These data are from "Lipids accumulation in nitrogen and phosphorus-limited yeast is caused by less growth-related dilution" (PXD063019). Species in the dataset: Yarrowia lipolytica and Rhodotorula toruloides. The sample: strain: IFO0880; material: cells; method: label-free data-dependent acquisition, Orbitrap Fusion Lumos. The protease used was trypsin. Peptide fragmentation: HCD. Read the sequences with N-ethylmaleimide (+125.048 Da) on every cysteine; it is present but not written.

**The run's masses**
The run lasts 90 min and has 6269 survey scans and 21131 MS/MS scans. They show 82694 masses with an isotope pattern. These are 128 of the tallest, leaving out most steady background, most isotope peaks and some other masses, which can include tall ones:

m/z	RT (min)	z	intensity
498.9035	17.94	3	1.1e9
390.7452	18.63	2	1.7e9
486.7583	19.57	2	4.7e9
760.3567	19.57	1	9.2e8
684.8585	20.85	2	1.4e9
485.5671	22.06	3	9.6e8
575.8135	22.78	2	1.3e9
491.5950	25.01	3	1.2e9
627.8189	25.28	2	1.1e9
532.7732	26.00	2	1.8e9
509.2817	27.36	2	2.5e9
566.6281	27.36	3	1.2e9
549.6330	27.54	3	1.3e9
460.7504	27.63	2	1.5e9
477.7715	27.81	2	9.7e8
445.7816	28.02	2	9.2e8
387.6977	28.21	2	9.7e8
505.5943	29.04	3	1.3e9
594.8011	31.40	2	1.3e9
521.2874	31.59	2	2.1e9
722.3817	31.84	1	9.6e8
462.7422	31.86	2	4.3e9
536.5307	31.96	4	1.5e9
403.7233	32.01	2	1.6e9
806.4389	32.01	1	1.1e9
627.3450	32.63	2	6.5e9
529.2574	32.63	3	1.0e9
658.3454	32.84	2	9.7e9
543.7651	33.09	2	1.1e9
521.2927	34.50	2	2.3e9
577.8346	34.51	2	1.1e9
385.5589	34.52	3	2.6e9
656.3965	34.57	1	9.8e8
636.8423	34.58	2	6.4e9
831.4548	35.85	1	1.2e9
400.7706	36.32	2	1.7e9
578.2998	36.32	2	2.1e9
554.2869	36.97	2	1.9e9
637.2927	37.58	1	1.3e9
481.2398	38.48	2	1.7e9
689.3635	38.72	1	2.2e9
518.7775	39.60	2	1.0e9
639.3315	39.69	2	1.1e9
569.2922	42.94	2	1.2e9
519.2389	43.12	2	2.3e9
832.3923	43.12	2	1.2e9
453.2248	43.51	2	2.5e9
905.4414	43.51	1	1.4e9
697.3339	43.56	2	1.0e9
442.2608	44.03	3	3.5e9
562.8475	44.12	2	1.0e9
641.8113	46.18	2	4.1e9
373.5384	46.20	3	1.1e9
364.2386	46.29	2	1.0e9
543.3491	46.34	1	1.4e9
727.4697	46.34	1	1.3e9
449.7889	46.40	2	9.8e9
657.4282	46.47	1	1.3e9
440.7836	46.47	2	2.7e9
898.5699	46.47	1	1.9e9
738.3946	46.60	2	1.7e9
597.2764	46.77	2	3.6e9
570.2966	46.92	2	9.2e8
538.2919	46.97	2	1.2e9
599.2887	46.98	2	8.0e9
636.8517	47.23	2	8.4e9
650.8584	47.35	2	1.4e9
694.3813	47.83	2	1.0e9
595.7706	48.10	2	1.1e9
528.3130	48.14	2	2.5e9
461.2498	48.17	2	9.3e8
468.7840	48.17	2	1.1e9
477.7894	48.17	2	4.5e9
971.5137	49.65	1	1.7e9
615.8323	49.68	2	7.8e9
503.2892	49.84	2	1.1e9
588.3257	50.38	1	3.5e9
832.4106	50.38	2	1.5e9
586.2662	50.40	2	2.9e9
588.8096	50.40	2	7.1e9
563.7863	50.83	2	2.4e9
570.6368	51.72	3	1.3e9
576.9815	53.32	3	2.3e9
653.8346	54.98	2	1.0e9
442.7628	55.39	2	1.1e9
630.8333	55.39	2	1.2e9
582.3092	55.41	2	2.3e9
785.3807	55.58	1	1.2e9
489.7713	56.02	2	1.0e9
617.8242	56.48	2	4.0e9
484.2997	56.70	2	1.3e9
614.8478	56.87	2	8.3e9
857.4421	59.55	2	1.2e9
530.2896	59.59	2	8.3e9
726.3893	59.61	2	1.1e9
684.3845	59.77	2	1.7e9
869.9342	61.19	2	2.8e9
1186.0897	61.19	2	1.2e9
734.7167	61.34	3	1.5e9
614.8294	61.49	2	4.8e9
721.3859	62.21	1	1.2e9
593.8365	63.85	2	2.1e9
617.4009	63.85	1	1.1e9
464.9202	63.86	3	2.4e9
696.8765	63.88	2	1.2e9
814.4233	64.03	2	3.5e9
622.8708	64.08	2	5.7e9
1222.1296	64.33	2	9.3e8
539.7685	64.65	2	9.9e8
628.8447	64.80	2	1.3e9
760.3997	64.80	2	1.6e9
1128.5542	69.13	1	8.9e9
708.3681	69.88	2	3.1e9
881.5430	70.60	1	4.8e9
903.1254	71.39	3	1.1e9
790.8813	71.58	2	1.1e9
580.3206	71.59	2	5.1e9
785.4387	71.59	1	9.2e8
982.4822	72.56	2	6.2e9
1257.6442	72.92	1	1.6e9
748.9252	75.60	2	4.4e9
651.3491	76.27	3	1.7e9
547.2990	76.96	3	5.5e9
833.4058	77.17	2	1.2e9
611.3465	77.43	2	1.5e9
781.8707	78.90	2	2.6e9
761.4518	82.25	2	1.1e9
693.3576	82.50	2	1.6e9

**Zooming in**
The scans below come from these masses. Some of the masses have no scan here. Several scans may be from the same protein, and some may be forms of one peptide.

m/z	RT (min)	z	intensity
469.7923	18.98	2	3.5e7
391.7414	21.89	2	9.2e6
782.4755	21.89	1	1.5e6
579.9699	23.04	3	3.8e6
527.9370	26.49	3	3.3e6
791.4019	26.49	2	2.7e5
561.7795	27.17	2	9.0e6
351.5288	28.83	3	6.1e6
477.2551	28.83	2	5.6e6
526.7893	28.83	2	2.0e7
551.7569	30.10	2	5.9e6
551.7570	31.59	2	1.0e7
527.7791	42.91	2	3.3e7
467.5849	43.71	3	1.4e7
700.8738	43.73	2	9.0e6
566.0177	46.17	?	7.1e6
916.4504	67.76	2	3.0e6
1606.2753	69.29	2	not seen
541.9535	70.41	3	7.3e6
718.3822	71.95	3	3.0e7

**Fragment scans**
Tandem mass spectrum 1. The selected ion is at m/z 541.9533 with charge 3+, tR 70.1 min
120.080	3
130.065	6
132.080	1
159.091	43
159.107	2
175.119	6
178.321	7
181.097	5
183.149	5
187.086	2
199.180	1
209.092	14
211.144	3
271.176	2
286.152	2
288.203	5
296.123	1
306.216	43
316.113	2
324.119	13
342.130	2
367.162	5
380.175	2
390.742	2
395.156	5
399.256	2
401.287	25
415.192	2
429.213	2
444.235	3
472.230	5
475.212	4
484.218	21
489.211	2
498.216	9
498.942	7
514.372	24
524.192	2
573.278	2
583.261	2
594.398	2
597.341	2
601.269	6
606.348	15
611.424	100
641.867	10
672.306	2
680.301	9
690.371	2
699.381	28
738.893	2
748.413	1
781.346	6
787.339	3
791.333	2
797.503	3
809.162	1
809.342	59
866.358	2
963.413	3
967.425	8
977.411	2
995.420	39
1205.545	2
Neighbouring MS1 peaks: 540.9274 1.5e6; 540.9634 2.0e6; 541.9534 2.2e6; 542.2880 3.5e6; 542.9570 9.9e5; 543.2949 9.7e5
Interpretation: EPDAEREWPLLIR (secure, 99%)
Source protein: Signal recognition particle subunit SRP14 (FGENESH: predicted gene_1.490, A0A0K3C4R3)
Annotation:
120.080	3	none
130.065	6	none
132.080	1	none
159.091	43	imm. W
159.107	2	none
175.119	6	y(1)
178.321	7	none
181.097	5	none
183.149	5	internal PL-CO
187.086	2	none
199.180	1	none
209.092	14	b(2)-H2O
211.144	3	internal PL
271.176	2	y(2)-NH3
286.152	2	internal ER
288.203	5	y(2)
296.123	1	none
306.216	43	y(5)++
316.113	2	internal DAE
324.119	13	b(3)-H2O
342.130	2	b(3)
367.162	5	none
380.175	2	none
390.742	2	y(6)-NH3++
395.156	5	b(4)-H2O
399.256	2	y(6)++
401.287	25	y(3)
415.192	2	internal ERE
429.213	2	none
444.235	3	none
472.230	5	internal REW
475.212	4	none
484.218	21	none
489.211	2	none
498.216	9	b(8)-H2O++
498.942	7	y(12)+++
514.372	24	y(4)
524.192	2	none
573.278	2	none
583.261	2	none
594.398	2	y(5)-NH3
597.341	2	y(9)-H2O++
601.269	6	internal EREW
606.348	15	y(9)++
611.424	100	y(5)
641.867	10	y(10)++
672.306	2	none
680.301	9	b(6)-H2O
690.371	2	y(11)-H2O++
699.381	28	y(11)++
738.893	2	none
748.413	1	none
781.346	6	none
787.339	3	none
791.333	2	none
797.503	3	y(6)
809.162	1	none
809.342	59	b(7)-H2O
866.358	2	none
963.413	3	none
967.425	8	none
977.411	2	none
995.420	39	b(8)-H2O
1205.545	2	none

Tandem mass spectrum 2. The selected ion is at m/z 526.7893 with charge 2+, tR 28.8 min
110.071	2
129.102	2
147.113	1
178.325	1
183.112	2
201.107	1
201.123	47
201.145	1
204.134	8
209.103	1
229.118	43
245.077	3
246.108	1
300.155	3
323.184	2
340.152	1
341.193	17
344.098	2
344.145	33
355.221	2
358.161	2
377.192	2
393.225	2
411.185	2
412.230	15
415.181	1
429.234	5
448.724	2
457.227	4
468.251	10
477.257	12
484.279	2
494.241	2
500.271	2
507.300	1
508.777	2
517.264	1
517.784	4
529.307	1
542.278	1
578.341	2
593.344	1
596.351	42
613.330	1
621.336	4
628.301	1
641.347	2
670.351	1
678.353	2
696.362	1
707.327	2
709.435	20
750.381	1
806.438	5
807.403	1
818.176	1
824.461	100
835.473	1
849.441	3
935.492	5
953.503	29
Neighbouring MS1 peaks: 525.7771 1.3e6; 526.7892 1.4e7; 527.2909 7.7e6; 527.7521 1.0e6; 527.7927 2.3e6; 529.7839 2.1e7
Interpretation: VEDLALAHGK (secure, 99%)
Source protein: BY PROTMAP: gi|472581761|gb|EMS19476.1| anucleate primary sterigmata protein b [Rhodosporidium toruloides NP11] gi|647402497|emb|CDR48730.1| RHTO0S20e00122g1_1 [Rhodosporidium toruloides] (FGENESH: predicted gene_15.2, A0A0K3CQX1)
Annotation:
110.071	2	imm. H
129.102	2	y(1)-H2O
147.113	1	y(1)
178.325	1	none
183.112	2	none
201.107	1	none
201.123	47	a(2)
201.145	1	none
204.134	8	y(2)
209.103	1	internal AH
229.118	43	b(2)
245.077	3	internal ED
246.108	1	none
300.155	3	internal DLA
323.184	2	y(3)-H2O
340.152	1	internal EDL-H2O
341.193	17	y(3)
344.098	2	none
344.145	33	b(3)
355.221	2	y(7)++
358.161	2	internal EDL
377.192	2	none
393.225	2	internal ALAH
411.185	2	none
412.230	15	y(4)
415.181	1	none
429.234	5	a(4)
448.724	2	none
457.227	4	b(4)
468.251	10	y(9)-H2O++
477.257	12	y(9)++
484.279	2	none
494.241	2	none
500.271	2	none
507.300	1	none
508.777	2	none
517.264	1	none
517.784	4	precursor-H2O++
529.307	1	none
542.278	1	none
578.341	2	none
593.344	1	none
596.351	42	y(6)
613.330	1	none
621.336	4	none
628.301	1	none
641.347	2	b(6)
670.351	1	none
678.353	2	none
696.362	1	none
707.327	2	none
709.435	20	y(7)
750.381	1	none
806.438	5	none
807.403	1	none
818.176	1	none
824.461	100	y(8)
835.473	1	none
849.441	3	b(8)
935.492	5	y(9)-H2O
953.503	29	y(9)

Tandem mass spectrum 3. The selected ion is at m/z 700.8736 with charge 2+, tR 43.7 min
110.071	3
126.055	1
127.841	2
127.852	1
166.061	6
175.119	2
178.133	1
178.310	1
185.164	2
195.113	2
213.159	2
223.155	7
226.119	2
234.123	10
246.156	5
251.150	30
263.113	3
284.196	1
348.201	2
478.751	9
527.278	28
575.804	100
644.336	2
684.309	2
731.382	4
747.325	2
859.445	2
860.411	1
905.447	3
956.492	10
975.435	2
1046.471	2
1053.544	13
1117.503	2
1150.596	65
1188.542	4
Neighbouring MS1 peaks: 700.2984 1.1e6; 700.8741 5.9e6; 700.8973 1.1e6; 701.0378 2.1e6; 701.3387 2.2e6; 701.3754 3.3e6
Interpretation: LHPPPQWAVEAR (secure, 99%)
Source protein: Uncharacterized protein (AAT19DRAFT_14731, A0A2T0A8N6)
Annotation:
110.071	3	imm. H
126.055	1	none
127.841	2	none
127.852	1	none
166.061	6	none
175.119	2	y(1)
178.133	1	none
178.310	1	none
185.164	2	none
195.113	2	internal PP
213.159	2	none
223.155	7	a(2)
226.119	2	internal PQ
234.123	10	none
246.156	5	y(2)
251.150	30	b(2)
263.113	3	none
284.196	1	none
348.201	2	b(3)
478.751	9	y(8)++
527.278	28	y(9)++
575.804	100	y(10)++
644.336	2	y(11)++
684.309	2	none
731.382	4	y(6)
747.325	2	none
859.445	2	y(7)
860.411	1	none
905.447	3	none
956.492	10	y(8)
975.435	2	none
1046.471	2	none
1053.544	13	y(9)
1117.503	2	none
1150.596	65	y(10)
1188.542	4	none

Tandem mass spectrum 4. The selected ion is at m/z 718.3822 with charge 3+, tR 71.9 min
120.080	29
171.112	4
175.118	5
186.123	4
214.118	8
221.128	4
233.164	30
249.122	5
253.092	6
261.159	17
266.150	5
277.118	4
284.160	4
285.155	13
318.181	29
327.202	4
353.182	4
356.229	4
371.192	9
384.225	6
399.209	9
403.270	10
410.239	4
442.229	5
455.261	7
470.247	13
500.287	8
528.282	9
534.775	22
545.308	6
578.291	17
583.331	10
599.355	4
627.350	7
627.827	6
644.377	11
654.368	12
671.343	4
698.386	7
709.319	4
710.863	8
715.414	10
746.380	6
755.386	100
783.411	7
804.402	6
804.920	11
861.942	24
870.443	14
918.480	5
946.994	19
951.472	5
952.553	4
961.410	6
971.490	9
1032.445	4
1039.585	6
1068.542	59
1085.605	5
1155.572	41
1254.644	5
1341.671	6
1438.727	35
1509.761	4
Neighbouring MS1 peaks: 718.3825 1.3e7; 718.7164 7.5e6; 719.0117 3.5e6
Interpretation: FLGLNVAPSVSPTSEALASHR (secure, 99%)
Source protein: Snare protein syntaxin 18/UFE1 (FGENESH: predicted gene_9.282, A0A0K3CKT9)
Annotation:
120.080	29	imm. F
171.112	4	internal LG
175.118	5	y(1)
186.123	4	internal NV-CO
214.118	8	internal NV
221.128	4	none
233.164	30	a(2)
249.122	5	none
253.092	6	none
261.159	17	b(2)
266.150	5	internal PSV-H2O
277.118	4	none
284.160	4	internal PSV
285.155	13	internal GLN
318.181	29	b(3)
327.202	4	internal LNV
353.182	4	none
356.229	4	none
371.192	9	internal PSVS
384.225	6	internal GLNV
399.209	9	y(3)
403.270	10	none
410.239	4	none
442.229	5	none
455.261	7	none
470.247	13	y(4)
500.287	8	none
528.282	9	b(5)-NH3
534.775	22	y(10)++
545.308	6	b(5)
578.291	17	y(11)++
583.331	10	y(5)
599.355	4	none
627.350	7	b(6)-NH3
627.827	6	y(12)++
644.377	11	b(6)
654.368	12	y(6)
671.343	4	y(13)++
698.386	7	b(7)-NH3
709.319	4	none
710.863	8	y(14)-H2O++
715.414	10	b(7)
746.380	6	y(15)-H2O++
755.386	100	y(15)++
783.411	7	y(7)
804.402	6	none
804.920	11	y(16)++
861.942	24	y(17)++
870.443	14	y(8)
918.480	5	y(18)++
946.994	19	y(19)++
951.472	5	none
952.553	4	none
961.410	6	none
971.490	9	y(9)
1032.445	4	none
1039.585	6	none
1068.542	59	y(10)
1085.605	5	b(11)
1155.572	41	y(11)
1254.644	5	y(12)
1341.671	6	y(13)
1438.727	35	y(14)
1509.761	4	y(15)

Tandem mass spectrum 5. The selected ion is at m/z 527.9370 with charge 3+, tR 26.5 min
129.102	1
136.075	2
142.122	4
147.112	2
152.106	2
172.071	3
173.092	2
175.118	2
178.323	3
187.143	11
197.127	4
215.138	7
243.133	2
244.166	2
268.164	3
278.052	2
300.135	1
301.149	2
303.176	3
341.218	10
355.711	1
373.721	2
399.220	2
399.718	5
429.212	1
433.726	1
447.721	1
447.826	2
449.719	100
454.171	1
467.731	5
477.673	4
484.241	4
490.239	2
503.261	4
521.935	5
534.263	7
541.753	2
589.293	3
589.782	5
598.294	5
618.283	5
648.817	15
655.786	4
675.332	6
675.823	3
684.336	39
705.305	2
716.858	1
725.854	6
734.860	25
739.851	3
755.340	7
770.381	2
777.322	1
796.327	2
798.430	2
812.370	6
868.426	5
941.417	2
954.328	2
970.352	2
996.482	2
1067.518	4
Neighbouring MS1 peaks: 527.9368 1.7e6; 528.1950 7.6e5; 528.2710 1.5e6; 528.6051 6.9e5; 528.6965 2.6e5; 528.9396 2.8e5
Interpretation: LTATQAQLHDAEQR (secure, 99%)
Source protein: BY PROTMAP: gi|472581761|gb|EMS19476.1| anucleate primary sterigmata protein b [Rhodosporidium toruloides NP11] gi|647402497|emb|CDR48730.1| RHTO0S20e00122g1_1 [Rhodosporidium toruloides] (FGENESH: predicted gene_15.2, A0A0K3CQX1)
Annotation:
129.102	1	none
136.075	2	none
142.122	4	none
147.112	2	none
152.106	2	none
172.071	3	none
173.092	2	internal TA
175.118	2	y(1)
178.323	3	none
187.143	11	a(2)
197.127	4	b(2)-H2O
215.138	7	b(2)
243.133	2	none
244.166	2	none
268.164	3	b(3)-H2O
278.052	2	none
300.135	1	none
301.149	2	internal ATQ
303.176	3	y(2)
341.218	10	none
355.711	1	none
373.721	2	none
399.220	2	none
399.718	5	none
429.212	1	none
433.726	1	none
447.721	1	none
447.826	2	none
449.719	100	none
454.171	1	none
467.731	5	none
477.673	4	none
484.241	4	none
490.239	2	y(13)+++
503.261	4	y(4)
521.935	5	precursor-H2O+++
534.263	7	y(9)++
541.753	2	none
589.293	3	y(10)-H2O++
589.782	5	y(10)-NH3++
598.294	5	y(10)++
618.283	5	y(5)
648.817	15	y(11)++
655.786	4	none
675.332	6	y(12)-H2O++
675.823	3	y(12)-NH3++
684.336	39	y(12)++
705.305	2	none
716.858	1	none
725.854	6	y(13)-H2O++
734.860	25	y(13)++
739.851	3	none
755.340	7	y(6)
770.381	2	none
777.322	1	none
796.327	2	none
798.430	2	none
812.370	6	none
868.426	5	y(7)
941.417	2	none
954.328	2	none
970.352	2	none
996.482	2	y(8)
1067.518	4	y(9)

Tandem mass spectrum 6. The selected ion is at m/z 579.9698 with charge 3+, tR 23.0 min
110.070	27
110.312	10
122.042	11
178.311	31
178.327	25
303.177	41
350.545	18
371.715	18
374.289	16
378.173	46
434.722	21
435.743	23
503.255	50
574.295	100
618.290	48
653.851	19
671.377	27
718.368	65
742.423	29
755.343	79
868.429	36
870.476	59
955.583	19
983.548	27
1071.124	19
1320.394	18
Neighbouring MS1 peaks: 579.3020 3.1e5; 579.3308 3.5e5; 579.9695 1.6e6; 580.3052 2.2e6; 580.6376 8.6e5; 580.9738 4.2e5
Against scan 5, the neutral mass is about 156.10 Da heavier. The peaks in common include scan 5's y(2), y(4), y(5), y(6) and y(7).
Interpretation: RLTATQAQLHDAEQR (secure, 99%)
Source protein: BY PROTMAP: gi|472581761|gb|EMS19476.1| anucleate primary sterigmata protein b [Rhodosporidium toruloides NP11] gi|647402497|emb|CDR48730.1| RHTO0S20e00122g1_1 [Rhodosporidium toruloides] (FGENESH: predicted gene_15.2, A0A0K3CQX1)
Annotation:
110.070	27	imm. H
110.312	10	none
122.042	11	none
178.311	31	none
178.327	25	none
303.177	41	y(2)
350.545	18	none
371.715	18	b(7)++
374.289	16	none
378.173	46	y(6)++
434.722	21	y(7)++
435.743	23	b(8)++
503.255	50	y(4)
574.295	100	precursor-NH3+++
618.290	48	y(5)
653.851	19	b(12)++
671.377	27	b(6)
718.368	65	b(13)++
742.423	29	b(7)
755.343	79	y(6)
868.429	36	y(7)
870.476	59	b(8)
955.583	19	none
983.548	27	b(9)
1071.124	19	none
1320.394	18	none

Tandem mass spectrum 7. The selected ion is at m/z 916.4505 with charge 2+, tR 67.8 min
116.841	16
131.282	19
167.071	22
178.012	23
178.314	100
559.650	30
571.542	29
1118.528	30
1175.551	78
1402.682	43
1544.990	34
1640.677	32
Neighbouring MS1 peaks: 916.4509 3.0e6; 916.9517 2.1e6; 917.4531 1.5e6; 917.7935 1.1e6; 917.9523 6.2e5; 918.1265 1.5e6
Interpretation: TQSLGGLGGGGALGMDDLGR (uncertain, 60%)
Source protein: Snare protein syntaxin 18/UFE1 (FGENESH: predicted gene_9.282, A0A0K3CKT9), if the peptide is right
Annotation:
116.841	16	none
131.282	19	none
167.071	22	none
178.012	23	none
178.314	100	none
559.650	30	none
571.542	29	none
1118.528	30	y(12)
1175.551	78	y(13)
1402.682	43	y(16)
1544.990	34	none
1640.677	32	none

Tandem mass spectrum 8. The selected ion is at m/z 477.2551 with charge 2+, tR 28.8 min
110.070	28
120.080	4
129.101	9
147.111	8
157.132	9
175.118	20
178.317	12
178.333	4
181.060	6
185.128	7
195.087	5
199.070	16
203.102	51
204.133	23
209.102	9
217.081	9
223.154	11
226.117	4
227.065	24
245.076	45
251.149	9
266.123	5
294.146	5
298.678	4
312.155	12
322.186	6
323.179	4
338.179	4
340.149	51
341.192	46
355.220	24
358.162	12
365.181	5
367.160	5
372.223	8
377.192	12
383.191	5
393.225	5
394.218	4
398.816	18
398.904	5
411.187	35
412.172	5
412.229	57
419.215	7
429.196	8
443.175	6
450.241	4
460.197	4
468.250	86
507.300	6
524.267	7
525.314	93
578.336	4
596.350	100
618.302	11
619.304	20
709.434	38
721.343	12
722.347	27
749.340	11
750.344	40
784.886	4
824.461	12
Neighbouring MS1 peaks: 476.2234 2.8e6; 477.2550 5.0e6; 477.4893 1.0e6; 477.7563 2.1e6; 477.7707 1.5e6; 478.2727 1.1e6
Compared with scan 2, the neutral mass is about 99.07 Da lighter. The two peak together, so the shorter may have broken off the longer in the ion source. Shared peaks include scan 2's y(1), y(2), y(3), y(4), y(6), y(7), y(7)++ and y(8). Moved by the same mass: scan 2's b(3) to 245.076 (b(2) here), b(4) to 358.162 (b(3) here).
Interpretation: EDLALAHGK (secure, 99%)
Source protein: BY PROTMAP: gi|472581761|gb|EMS19476.1| anucleate primary sterigmata protein b [Rhodosporidium toruloides NP11] gi|647402497|emb|CDR48730.1| RHTO0S20e00122g1_1 [Rhodosporidium toruloides] (FGENESH: predicted gene_15.2, A0A0K3CQX1)
Annotation:
110.070	28	imm. H
120.080	4	none
129.101	9	y(1)-H2O
147.111	8	y(1)
157.132	9	internal LA-CO
175.118	20	none
178.317	12	none
178.333	4	none
181.060	6	none
185.128	7	internal LA
195.087	5	internal HG
199.070	16	none
203.102	51	none
204.133	23	y(2)
209.102	9	internal AH
217.081	9	a(2)
223.154	11	none
226.117	4	none
227.065	24	b(2)-H2O
245.076	45	b(2)
251.149	9	none
266.123	5	internal AHG
294.146	5	none
298.678	4	y(6)++
312.155	12	none
322.186	6	internal LAH
323.179	4	y(3)-H2O
338.179	4	none
340.149	51	b(3)-H2O
341.192	46	y(3)
355.220	24	y(7)++
358.162	12	b(3)
365.181	5	none
367.160	5	none
372.223	8	none
377.192	12	none
383.191	5	none
393.225	5	internal ALAH
394.218	4	y(4)-H2O
398.816	18	none
398.904	5	none
411.187	35	b(4)-H2O
412.172	5	none
412.229	57	y(4)
419.215	7	none
429.196	8	b(4)
443.175	6	none
450.241	4	none
460.197	4	none
468.250	86	precursor-H2O++
507.300	6	none
524.267	7	b(5)-H2O
525.314	93	y(5)
578.336	4	none
596.350	100	y(6)
618.302	11	none
619.304	20	none
709.434	38	y(7)
721.343	12	none
722.347	27	none
749.340	11	none
750.344	40	none
784.886	4	none
824.461	12	y(8)

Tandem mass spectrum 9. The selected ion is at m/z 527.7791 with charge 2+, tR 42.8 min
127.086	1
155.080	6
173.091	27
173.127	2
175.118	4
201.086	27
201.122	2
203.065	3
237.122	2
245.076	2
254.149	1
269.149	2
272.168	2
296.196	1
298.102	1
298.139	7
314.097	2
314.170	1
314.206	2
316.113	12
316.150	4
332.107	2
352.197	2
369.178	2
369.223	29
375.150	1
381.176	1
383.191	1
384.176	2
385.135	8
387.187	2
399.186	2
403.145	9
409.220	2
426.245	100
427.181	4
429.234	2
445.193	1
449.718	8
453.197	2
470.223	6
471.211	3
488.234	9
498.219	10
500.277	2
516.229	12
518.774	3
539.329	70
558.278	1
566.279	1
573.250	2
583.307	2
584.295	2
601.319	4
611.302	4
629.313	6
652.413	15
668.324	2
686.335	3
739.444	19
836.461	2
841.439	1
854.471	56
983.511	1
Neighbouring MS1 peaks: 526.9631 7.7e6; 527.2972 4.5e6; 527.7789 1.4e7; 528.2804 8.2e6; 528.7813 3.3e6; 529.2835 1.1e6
Interpretation: AEDSLLGPPR (secure, 99%)
Source protein: FGENESH: predicted gene_7.252 protein (FGENESH: predicted gene_7.252, A0A0K3CLC9)
Annotation:
127.086	1	internal GP-CO
155.080	6	internal GP
173.091	27	a(2)
173.127	2	internal SL-CO
175.118	4	y(1)
201.086	27	b(2)
201.122	2	internal SL
203.065	3	internal DS
237.122	2	none
245.076	2	internal ED
254.149	1	none
269.149	2	none
272.168	2	y(2)
296.196	1	internal SLL-H2O
298.102	1	b(3)-H2O
298.139	7	internal DSL-H2O
314.097	2	internal EDS-H2O
314.170	1	none
314.206	2	internal SLL
316.113	12	b(3)
316.150	4	internal DSL
332.107	2	internal EDS
352.197	2	y(3)-NH3
369.178	2	none
369.223	29	y(3)
375.150	1	a(4)
381.176	1	none
383.191	1	none
384.176	2	none
385.135	8	b(4)-H2O
387.187	2	none
399.186	2	none
403.145	9	b(4)
409.220	2	y(4)-NH3
426.245	100	y(4)
427.181	4	none
429.234	2	internal DSLL
445.193	1	internal EDSL
449.718	8	none
453.197	2	none
470.223	6	none
471.211	3	none
488.234	9	a(5)
498.219	10	b(5)-H2O
500.277	2	none
516.229	12	b(5)
518.774	3	precursor-H2O++
539.329	70	y(5)
558.278	1	none
566.279	1	none
573.250	2	none
583.307	2	none
584.295	2	none
601.319	4	a(6)
611.302	4	b(6)-H2O
629.313	6	b(6)
652.413	15	y(6)
668.324	2	b(7)-H2O
686.335	3	b(7)
739.444	19	y(7)
836.461	2	y(8)-H2O
841.439	1	none
854.471	56	y(8)
983.511	1	y(9)

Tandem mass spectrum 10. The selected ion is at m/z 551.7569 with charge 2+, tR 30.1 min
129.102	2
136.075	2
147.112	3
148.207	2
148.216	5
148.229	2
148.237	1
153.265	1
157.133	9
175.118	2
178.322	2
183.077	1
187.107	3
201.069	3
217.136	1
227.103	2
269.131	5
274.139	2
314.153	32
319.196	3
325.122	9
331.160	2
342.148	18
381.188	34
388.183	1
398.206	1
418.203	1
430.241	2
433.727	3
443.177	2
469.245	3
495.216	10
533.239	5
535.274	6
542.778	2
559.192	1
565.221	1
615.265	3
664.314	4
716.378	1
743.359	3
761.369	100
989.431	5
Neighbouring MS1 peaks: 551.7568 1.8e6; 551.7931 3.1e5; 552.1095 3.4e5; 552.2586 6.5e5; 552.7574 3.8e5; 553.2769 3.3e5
Interpretation: LCPETDTAK (secure, 99%)
Source protein: DNA polymerase alpha subunit B (FGENESH: predicted gene_1.15, A0A0K3C3I5)
Annotation:
129.102	2	y(1)-H2O
136.075	2	none
147.112	3	y(1)
148.207	2	none
148.216	5	none
148.229	2	none
148.237	1	none
153.265	1	none
157.133	9	none
175.118	2	none
178.322	2	none
183.077	1	none
187.107	3	none
201.069	3	none
217.136	1	none
227.103	2	internal PE
269.131	5	none
274.139	2	none
314.153	32	a(2)
319.196	3	y(3)
325.122	9	none
331.160	2	none
342.148	18	b(2)
381.188	34	y(7)++
388.183	1	none
398.206	1	none
418.203	1	none
430.241	2	none
433.727	3	none
443.177	2	internal PETD
469.245	3	none
495.216	10	y(8)++
533.239	5	none
535.274	6	y(5)
542.778	2	none
559.192	1	none
565.221	1	none
615.265	3	internal PETDTA
664.314	4	y(6)
716.378	1	none
743.359	3	y(7)-H2O
761.369	100	y(7)
989.431	5	y(8)

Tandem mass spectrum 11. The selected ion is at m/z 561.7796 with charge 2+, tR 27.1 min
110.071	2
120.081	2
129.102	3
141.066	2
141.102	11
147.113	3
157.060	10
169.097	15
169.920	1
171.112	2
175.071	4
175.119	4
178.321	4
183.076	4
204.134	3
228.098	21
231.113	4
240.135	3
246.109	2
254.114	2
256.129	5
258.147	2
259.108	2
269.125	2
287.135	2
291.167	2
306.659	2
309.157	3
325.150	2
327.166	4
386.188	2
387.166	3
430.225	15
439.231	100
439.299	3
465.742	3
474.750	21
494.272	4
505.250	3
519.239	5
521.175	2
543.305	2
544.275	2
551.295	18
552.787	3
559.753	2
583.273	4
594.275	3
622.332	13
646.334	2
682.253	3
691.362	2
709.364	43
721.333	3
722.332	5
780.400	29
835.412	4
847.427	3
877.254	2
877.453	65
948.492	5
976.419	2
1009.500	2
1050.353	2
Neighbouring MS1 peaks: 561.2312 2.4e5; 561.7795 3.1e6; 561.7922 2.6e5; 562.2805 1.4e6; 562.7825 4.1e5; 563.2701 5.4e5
Interpretation: SSAPASAGTFAR (secure, 99%)
Source protein: DNA polymerase alpha subunit B (FGENESH: predicted gene_1.15, A0A0K3C3I5)
Annotation:
110.071	2	none
120.081	2	imm. F
129.102	3	none
141.066	2	none
141.102	11	internal AP-CO
147.113	3	none
157.060	10	b(2)-H2O
169.097	15	internal AP
169.920	1	none
171.112	2	none
175.071	4	b(2)
175.119	4	y(1)
178.321	4	none
183.076	4	none
204.134	3	none
228.098	21	b(3)-H2O
231.113	4	none
240.135	3	internal APA
246.109	2	b(3)
254.114	2	none
256.129	5	internal SAP
258.147	2	none
259.108	2	none
269.125	2	none
287.135	2	internal ASAG
291.167	2	none
306.659	2	none
309.157	3	none
325.150	2	b(4)-H2O
327.166	4	internal SAPA
386.188	2	none
387.166	3	none
430.225	15	y(9)-H2O++
439.231	100	y(9)++
439.299	3	none
465.742	3	y(10)-H2O++
474.750	21	y(10)++
494.272	4	y(4)
505.250	3	none
519.239	5	none
521.175	2	none
543.305	2	none
544.275	2	none
551.295	18	y(5)
552.787	3	none
559.753	2	none
583.273	4	none
594.275	3	none
622.332	13	y(6)
646.334	2	none
682.253	3	none
691.362	2	none
709.364	43	y(7)
721.333	3	none
722.332	5	none
780.400	29	y(8)
835.412	4	none
847.427	3	none
877.254	2	none
877.453	65	y(9)
948.492	5	y(10)
976.419	2	none
1009.500	2	none
1050.353	2	none

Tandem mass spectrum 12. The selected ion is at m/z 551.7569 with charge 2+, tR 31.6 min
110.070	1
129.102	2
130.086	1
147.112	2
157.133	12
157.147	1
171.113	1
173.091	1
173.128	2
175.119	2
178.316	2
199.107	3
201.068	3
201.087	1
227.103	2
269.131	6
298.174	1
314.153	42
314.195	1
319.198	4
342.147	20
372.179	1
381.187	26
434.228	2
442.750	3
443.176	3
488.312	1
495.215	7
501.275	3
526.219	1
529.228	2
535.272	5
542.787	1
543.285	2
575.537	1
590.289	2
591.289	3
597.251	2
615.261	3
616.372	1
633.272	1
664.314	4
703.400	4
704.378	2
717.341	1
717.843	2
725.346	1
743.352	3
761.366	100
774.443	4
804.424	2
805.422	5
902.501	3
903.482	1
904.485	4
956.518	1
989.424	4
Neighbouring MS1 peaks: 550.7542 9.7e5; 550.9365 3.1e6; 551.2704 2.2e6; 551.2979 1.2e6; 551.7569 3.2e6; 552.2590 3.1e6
Same precursor as scan 10, but 2 min later. Recurring here: scan 10's y(1), y(3), y(5), y(6), y(7), y(7)++, y(8) and y(8)++.
Interpretation: LCPETDTAK (secure, 99%)
Source protein: DNA polymerase alpha subunit B (FGENESH: predicted gene_1.15, A0A0K3C3I5)
Annotation:
110.070	1	none
129.102	2	y(1)-H2O
130.086	1	y(1)-NH3
147.112	2	y(1)
157.133	12	none
157.147	1	none
171.113	1	none
173.091	1	internal TA
173.128	2	none
175.119	2	none
178.316	2	none
199.107	3	internal PE-CO
201.068	3	none
201.087	1	none
227.103	2	internal PE
269.131	6	none
298.174	1	none
314.153	42	a(2)
314.195	1	none
319.198	4	y(3)
342.147	20	b(2)
372.179	1	y(7)-H2O++
381.187	26	y(7)++
434.228	2	y(4)
442.750	3	none
443.176	3	internal PETD
488.312	1	none
495.215	7	y(8)++
501.275	3	none
526.219	1	none
529.228	2	none
535.272	5	y(5)
542.787	1	none
543.285	2	none
575.537	1	none
590.289	2	none
591.289	3	none
597.251	2	none
615.261	3	internal PETDTA
616.372	1	none
633.272	1	none
664.314	4	y(6)
703.400	4	none
704.378	2	none
717.341	1	none
717.843	2	none
725.346	1	none
743.352	3	y(7)-H2O
761.366	100	y(7)
774.443	4	none
804.424	2	none
805.422	5	none
902.501	3	none
903.482	1	none
904.485	4	none
956.518	1	none
989.424	4	y(8)

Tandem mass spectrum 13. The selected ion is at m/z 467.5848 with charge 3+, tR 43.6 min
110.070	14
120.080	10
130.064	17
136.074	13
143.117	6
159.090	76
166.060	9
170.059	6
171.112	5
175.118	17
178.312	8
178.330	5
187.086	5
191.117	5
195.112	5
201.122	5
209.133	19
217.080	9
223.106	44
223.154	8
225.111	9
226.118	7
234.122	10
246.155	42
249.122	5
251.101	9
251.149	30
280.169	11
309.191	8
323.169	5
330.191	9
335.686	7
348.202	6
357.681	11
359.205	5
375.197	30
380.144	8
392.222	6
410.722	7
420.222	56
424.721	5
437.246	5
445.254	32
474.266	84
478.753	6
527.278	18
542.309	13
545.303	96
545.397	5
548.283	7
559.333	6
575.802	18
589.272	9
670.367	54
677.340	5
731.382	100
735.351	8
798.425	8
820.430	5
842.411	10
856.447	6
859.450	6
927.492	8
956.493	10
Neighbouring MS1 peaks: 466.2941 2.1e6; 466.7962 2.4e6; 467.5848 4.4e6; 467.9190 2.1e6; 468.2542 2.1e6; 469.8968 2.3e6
Same neutral mass as scan 3, in a different charge state and at about the same time. Shared peaks include scan 3's y(1), y(2), y(6), y(7), y(8), y(8)++, y(9)++ and y(10)++.
Interpretation: LHPPPQWAVEAR (secure, 99%)
Source protein: Uncharacterized protein (AAT19DRAFT_14731, A0A2T0A8N6)
Annotation:
110.070	14	imm. H
120.080	10	none
130.064	17	none
136.074	13	none
143.117	6	internal AV-CO
159.090	76	imm. W
166.060	9	none
170.059	6	none
171.112	5	internal AV
175.118	17	y(1)
178.312	8	none
178.330	5	none
187.086	5	none
191.117	5	none
195.112	5	internal PP
201.122	5	none
209.133	19	none
217.080	9	none
223.106	44	none
223.154	8	a(2)
225.111	9	none
226.118	7	internal PQ
234.122	10	none
246.155	42	y(2)
249.122	5	none
251.101	9	none
251.149	30	b(2)
280.169	11	none
309.191	8	none
323.169	5	internal PPQ
330.191	9	b(3)-H2O
335.686	7	b(6)++
348.202	6	b(3)
357.681	11	y(6)-NH3++
359.205	5	none
375.197	30	y(3)
380.144	8	none
392.222	6	none
410.722	7	none
420.222	56	internal PPPQ
424.721	5	none
437.246	5	none
445.254	32	b(4)
474.266	84	y(4)
478.753	6	y(8)++
527.278	18	y(9)++
542.309	13	b(5)
545.303	96	y(5)
545.397	5	none
548.283	7	none
559.333	6	none
575.802	18	y(10)++
589.272	9	none
670.367	54	b(6)
677.340	5	internal PPPQWA
731.382	100	y(6)
735.351	8	none
798.425	8	none
820.430	5	none
842.411	10	y(7)-NH3
856.447	6	b(7)
859.450	6	y(7)
927.492	8	b(8)
956.493	10	y(8)

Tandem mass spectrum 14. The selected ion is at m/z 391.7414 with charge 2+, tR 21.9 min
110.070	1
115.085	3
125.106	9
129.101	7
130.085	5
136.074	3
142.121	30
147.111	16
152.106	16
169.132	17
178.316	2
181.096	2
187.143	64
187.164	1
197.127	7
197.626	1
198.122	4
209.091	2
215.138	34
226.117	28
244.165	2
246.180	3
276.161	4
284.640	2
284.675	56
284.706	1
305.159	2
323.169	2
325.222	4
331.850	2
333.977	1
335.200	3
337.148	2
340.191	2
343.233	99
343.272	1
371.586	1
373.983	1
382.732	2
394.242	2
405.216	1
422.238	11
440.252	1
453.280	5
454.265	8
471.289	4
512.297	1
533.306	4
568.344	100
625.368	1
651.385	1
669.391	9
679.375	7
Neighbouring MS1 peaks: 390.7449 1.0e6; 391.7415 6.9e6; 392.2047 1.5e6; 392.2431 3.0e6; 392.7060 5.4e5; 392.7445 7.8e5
Interpretation: LTPQPVK (secure, 99%)
Source protein: Eukaryotic translation initiation factor 2 subunit alpha (Rt10032_c07g3332, A0A511KHB3)
Annotation:
110.070	1	none
115.085	3	none
125.106	9	none
129.101	7	y(1)-H2O
130.085	5	y(1)-NH3
136.074	3	none
142.121	30	none
147.111	16	y(1)
152.106	16	none
169.132	17	none
178.316	2	none
181.096	2	none
187.143	64	a(2)
187.164	1	none
197.127	7	b(2)-H2O
197.626	1	none
198.122	4	internal PQ-CO
209.091	2	none
215.138	34	b(2)
226.117	28	internal PQ
244.165	2	none
246.180	3	y(2)
276.161	4	y(5)-NH3++
284.640	2	none
284.675	56	y(5)++
284.706	1	none
305.159	2	none
323.169	2	internal PQP
325.222	4	y(3)-H2O
331.850	2	none
333.977	1	none
335.200	3	y(6)++
337.148	2	none
340.191	2	none
343.233	99	y(3)
343.272	1	none
371.586	1	none
373.983	1	none
382.732	2	precursor-H2O++
394.242	2	none
405.216	1	none
422.238	11	b(4)-H2O
440.252	1	b(4)
453.280	5	y(4)-H2O
454.265	8	y(4)-NH3
471.289	4	y(4)
512.297	1	none
533.306	4	none
568.344	100	y(5)
625.368	1	none
651.385	1	y(6)-H2O
669.391	9	y(6)
679.375	7	none

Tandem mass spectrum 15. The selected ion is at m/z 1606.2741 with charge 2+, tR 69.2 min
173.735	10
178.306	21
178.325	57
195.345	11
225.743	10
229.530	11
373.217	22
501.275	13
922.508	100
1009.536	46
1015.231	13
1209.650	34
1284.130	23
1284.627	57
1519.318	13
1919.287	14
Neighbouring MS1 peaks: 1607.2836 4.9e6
Interpretation: LSISEDPSQGGSGWGTSEGAVSLSPPVQQPTR (uncertain, 60%)
Source protein: FGENESH: predicted gene_7.252 protein (FGENESH: predicted gene_7.252, A0A0K3CLC9), if the peptide is right
Annotation:
173.735	10	none
178.306	21	none
178.325	57	none
195.345	11	none
225.743	10	none
229.530	11	none
373.217	22	y(3)
501.275	13	y(4)
922.508	100	y(8)
1009.536	46	y(9)
1015.231	13	none
1209.650	34	y(11)
1284.130	23	y(26)++
1284.627	57	y(26)++ isotope
1519.318	13	none
1919.287	14	none

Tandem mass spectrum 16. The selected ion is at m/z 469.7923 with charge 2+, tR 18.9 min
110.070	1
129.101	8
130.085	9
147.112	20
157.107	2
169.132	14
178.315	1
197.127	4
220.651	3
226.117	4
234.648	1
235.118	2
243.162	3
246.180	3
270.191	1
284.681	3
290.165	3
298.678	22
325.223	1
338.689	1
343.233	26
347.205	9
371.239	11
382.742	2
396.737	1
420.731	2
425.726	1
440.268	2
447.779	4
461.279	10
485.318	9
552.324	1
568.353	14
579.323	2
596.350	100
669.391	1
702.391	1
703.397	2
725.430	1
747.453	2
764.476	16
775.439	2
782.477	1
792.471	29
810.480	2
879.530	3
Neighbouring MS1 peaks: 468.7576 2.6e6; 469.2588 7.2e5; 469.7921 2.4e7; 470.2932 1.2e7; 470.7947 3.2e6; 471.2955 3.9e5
Relative to scan 14, this peptide measures about 156.10 Da heavier. Shared peaks include that scan's y(1), y(2), y(3) and y(6). Moved by the same mass: scan 14's b(2) to 371.239 (b(3) here), b(4) to 596.350 (b(5) here).
Interpretation: RLTPQPVK (secure, 99%)
Source protein: Eukaryotic translation initiation factor 2 subunit alpha (Rt10032_c07g3332, A0A511KHB3)
Annotation:
110.070	1	none
129.101	8	y(1)-H2O
130.085	9	y(1)-NH3
147.112	20	y(1)
157.107	2	none
169.132	14	internal PV-CO
178.315	1	none
197.127	4	internal PV
220.651	3	none
226.117	4	internal PQ
234.648	1	b(4)++
235.118	2	none
243.162	3	none
246.180	3	y(2)
270.191	1	b(2)
284.681	3	none
290.165	3	b(5)-NH3++
298.678	22	b(5)++
325.223	1	y(3)-H2O
338.689	1	b(6)-NH3++
343.233	26	y(3)
347.205	9	b(6)++
371.239	11	b(3)
382.742	2	none
396.737	1	b(7)++
420.731	2	none
425.726	1	none
440.268	2	none
447.779	4	none
461.279	10	precursor-NH3++
485.318	9	none
552.324	1	none
568.353	14	a(5)
579.323	2	b(5)-NH3
596.350	100	b(5)
669.391	1	y(6)
702.391	1	none
703.397	2	none
725.430	1	none
747.453	2	none
764.476	16	a(7)
775.439	2	b(7)-NH3
782.477	1	y(7)
792.471	29	b(7)
810.480	2	none
879.530	3	none

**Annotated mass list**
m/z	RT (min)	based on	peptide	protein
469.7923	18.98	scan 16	RLTPQPVK	Eukaryotic translation initiation factor 2 subunit alpha (A0A511KHB3)
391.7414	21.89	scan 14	LTPQPVK	Eukaryotic translation initiation factor 2 subunit alpha (A0A511KHB3)
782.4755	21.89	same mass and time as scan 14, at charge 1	LTPQPVK	Eukaryotic translation initiation factor 2 subunit alpha (A0A511KHB3)
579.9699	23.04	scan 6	RLTATQAQLHDAEQR	BY PROTMAP: gi|472581761|gb|EMS19476.1| anucleate primary sterigmata protein b [Rhodosporidium toruloides NP11] gi|647402497|emb|CDR48730.1| RHTO0S20e00122g1_1 [Rhodosporidium toruloides] (A0A0K3CQX1)
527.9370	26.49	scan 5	LTATQAQLHDAEQR	BY PROTMAP: gi|472581761|gb|EMS19476.1| anucleate primary sterigmata protein b [Rhodosporidium toruloides NP11] gi|647402497|emb|CDR48730.1| RHTO0S20e00122g1_1 [Rhodosporidium toruloides] (A0A0K3CQX1)
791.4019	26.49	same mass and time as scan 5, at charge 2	LTATQAQLHDAEQR	BY PROTMAP: gi|472581761|gb|EMS19476.1| anucleate primary sterigmata protein b [Rhodosporidium toruloides NP11] gi|647402497|emb|CDR48730.1| RHTO0S20e00122g1_1 [Rhodosporidium toruloides] (A0A0K3CQX1)
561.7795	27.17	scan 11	SSAPASAGTFAR	DNA polymerase alpha subunit B (A0A0K3C3I5)
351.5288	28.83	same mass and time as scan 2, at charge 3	VEDLALAHGK	BY PROTMAP: gi|472581761|gb|EMS19476.1| anucleate primary sterigmata protein b [Rhodosporidium toruloides NP11] gi|647402497|emb|CDR48730.1| RHTO0S20e00122g1_1 [Rhodosporidium toruloides] (A0A0K3CQX1)
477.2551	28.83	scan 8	EDLALAHGK	BY PROTMAP: gi|472581761|gb|EMS19476.1| anucleate primary sterigmata protein b [Rhodosporidium toruloides NP11] gi|647402497|emb|CDR48730.1| RHTO0S20e00122g1_1 [Rhodosporidium toruloides] (A0A0K3CQX1)
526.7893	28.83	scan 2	VEDLALAHGK	BY PROTMAP: gi|472581761|gb|EMS19476.1| anucleate primary sterigmata protein b [Rhodosporidium toruloides NP11] gi|647402497|emb|CDR48730.1| RHTO0S20e00122g1_1 [Rhodosporidium toruloides] (A0A0K3CQX1)
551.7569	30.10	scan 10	LCPETDTAK	DNA polymerase alpha subunit B (A0A0K3C3I5)
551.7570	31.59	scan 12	LCPETDTAK	DNA polymerase alpha subunit B (A0A0K3C3I5)
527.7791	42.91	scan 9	AEDSLLGPPR	FGENESH: predicted gene_7.252 protein (A0A0K3CLC9)
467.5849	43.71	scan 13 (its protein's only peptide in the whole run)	LHPPPQWAVEAR	Uncharacterized protein (A0A2T0A8N6) (rests on one peptide)
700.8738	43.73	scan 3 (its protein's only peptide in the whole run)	LHPPPQWAVEAR	Uncharacterized protein (A0A2T0A8N6) (rests on one peptide)
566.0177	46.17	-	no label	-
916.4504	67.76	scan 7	TQSLGGLGGGGALGMDDLGR (uncertain)	Snare protein syntaxin 18/UFE1 (A0A0K3CKT9), if the peptide is right
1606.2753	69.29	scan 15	LSISEDPSQGGSGWGTSEGAVSLSPPVQQPTR (uncertain)	FGENESH: predicted gene_7.252 protein (A0A0K3CLC9), if the peptide is right
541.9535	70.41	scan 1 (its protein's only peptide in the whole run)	EPDAEREWPLLIR	Signal recognition particle subunit SRP14 (A0A0K3C4R3) (rests on one peptide)
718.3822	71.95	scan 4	FLGLNVAPSVSPTSEALASHR	Snare protein syntaxin 18/UFE1 (A0A0K3CKT9)

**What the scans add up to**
- Scans 2, 5, 6 and 8: 4 peptides of BY PROTMAP: gi|472581761|gb|EMS19476.1| anucleate primary sterigmata protein b [Rhodosporidium toruloides NP11] gi|647402497|emb|CDR48730.1| RHTO0S20e00122g1_1 [Rhodosporidium toruloides] (FGENESH: predicted gene_15.2, A0A0K3CQX1). These scans cover residues 708-717 and 1096-1110 of its 1194 residues.
- Scans 10, 11 and 12: 2 peptides of DNA polymerase alpha subunit B (FGENESH: predicted gene_1.15, A0A0K3C3I5). These scans cover residues 190-198 and 543-554 of its 599 residues.
- Scans 14 and 16: 2 peptides of Eukaryotic translation initiation factor 2 subunit alpha (Rt10032_c07g3332, A0A511KHB3). These scans cover residues 171-178 of its 298 residues.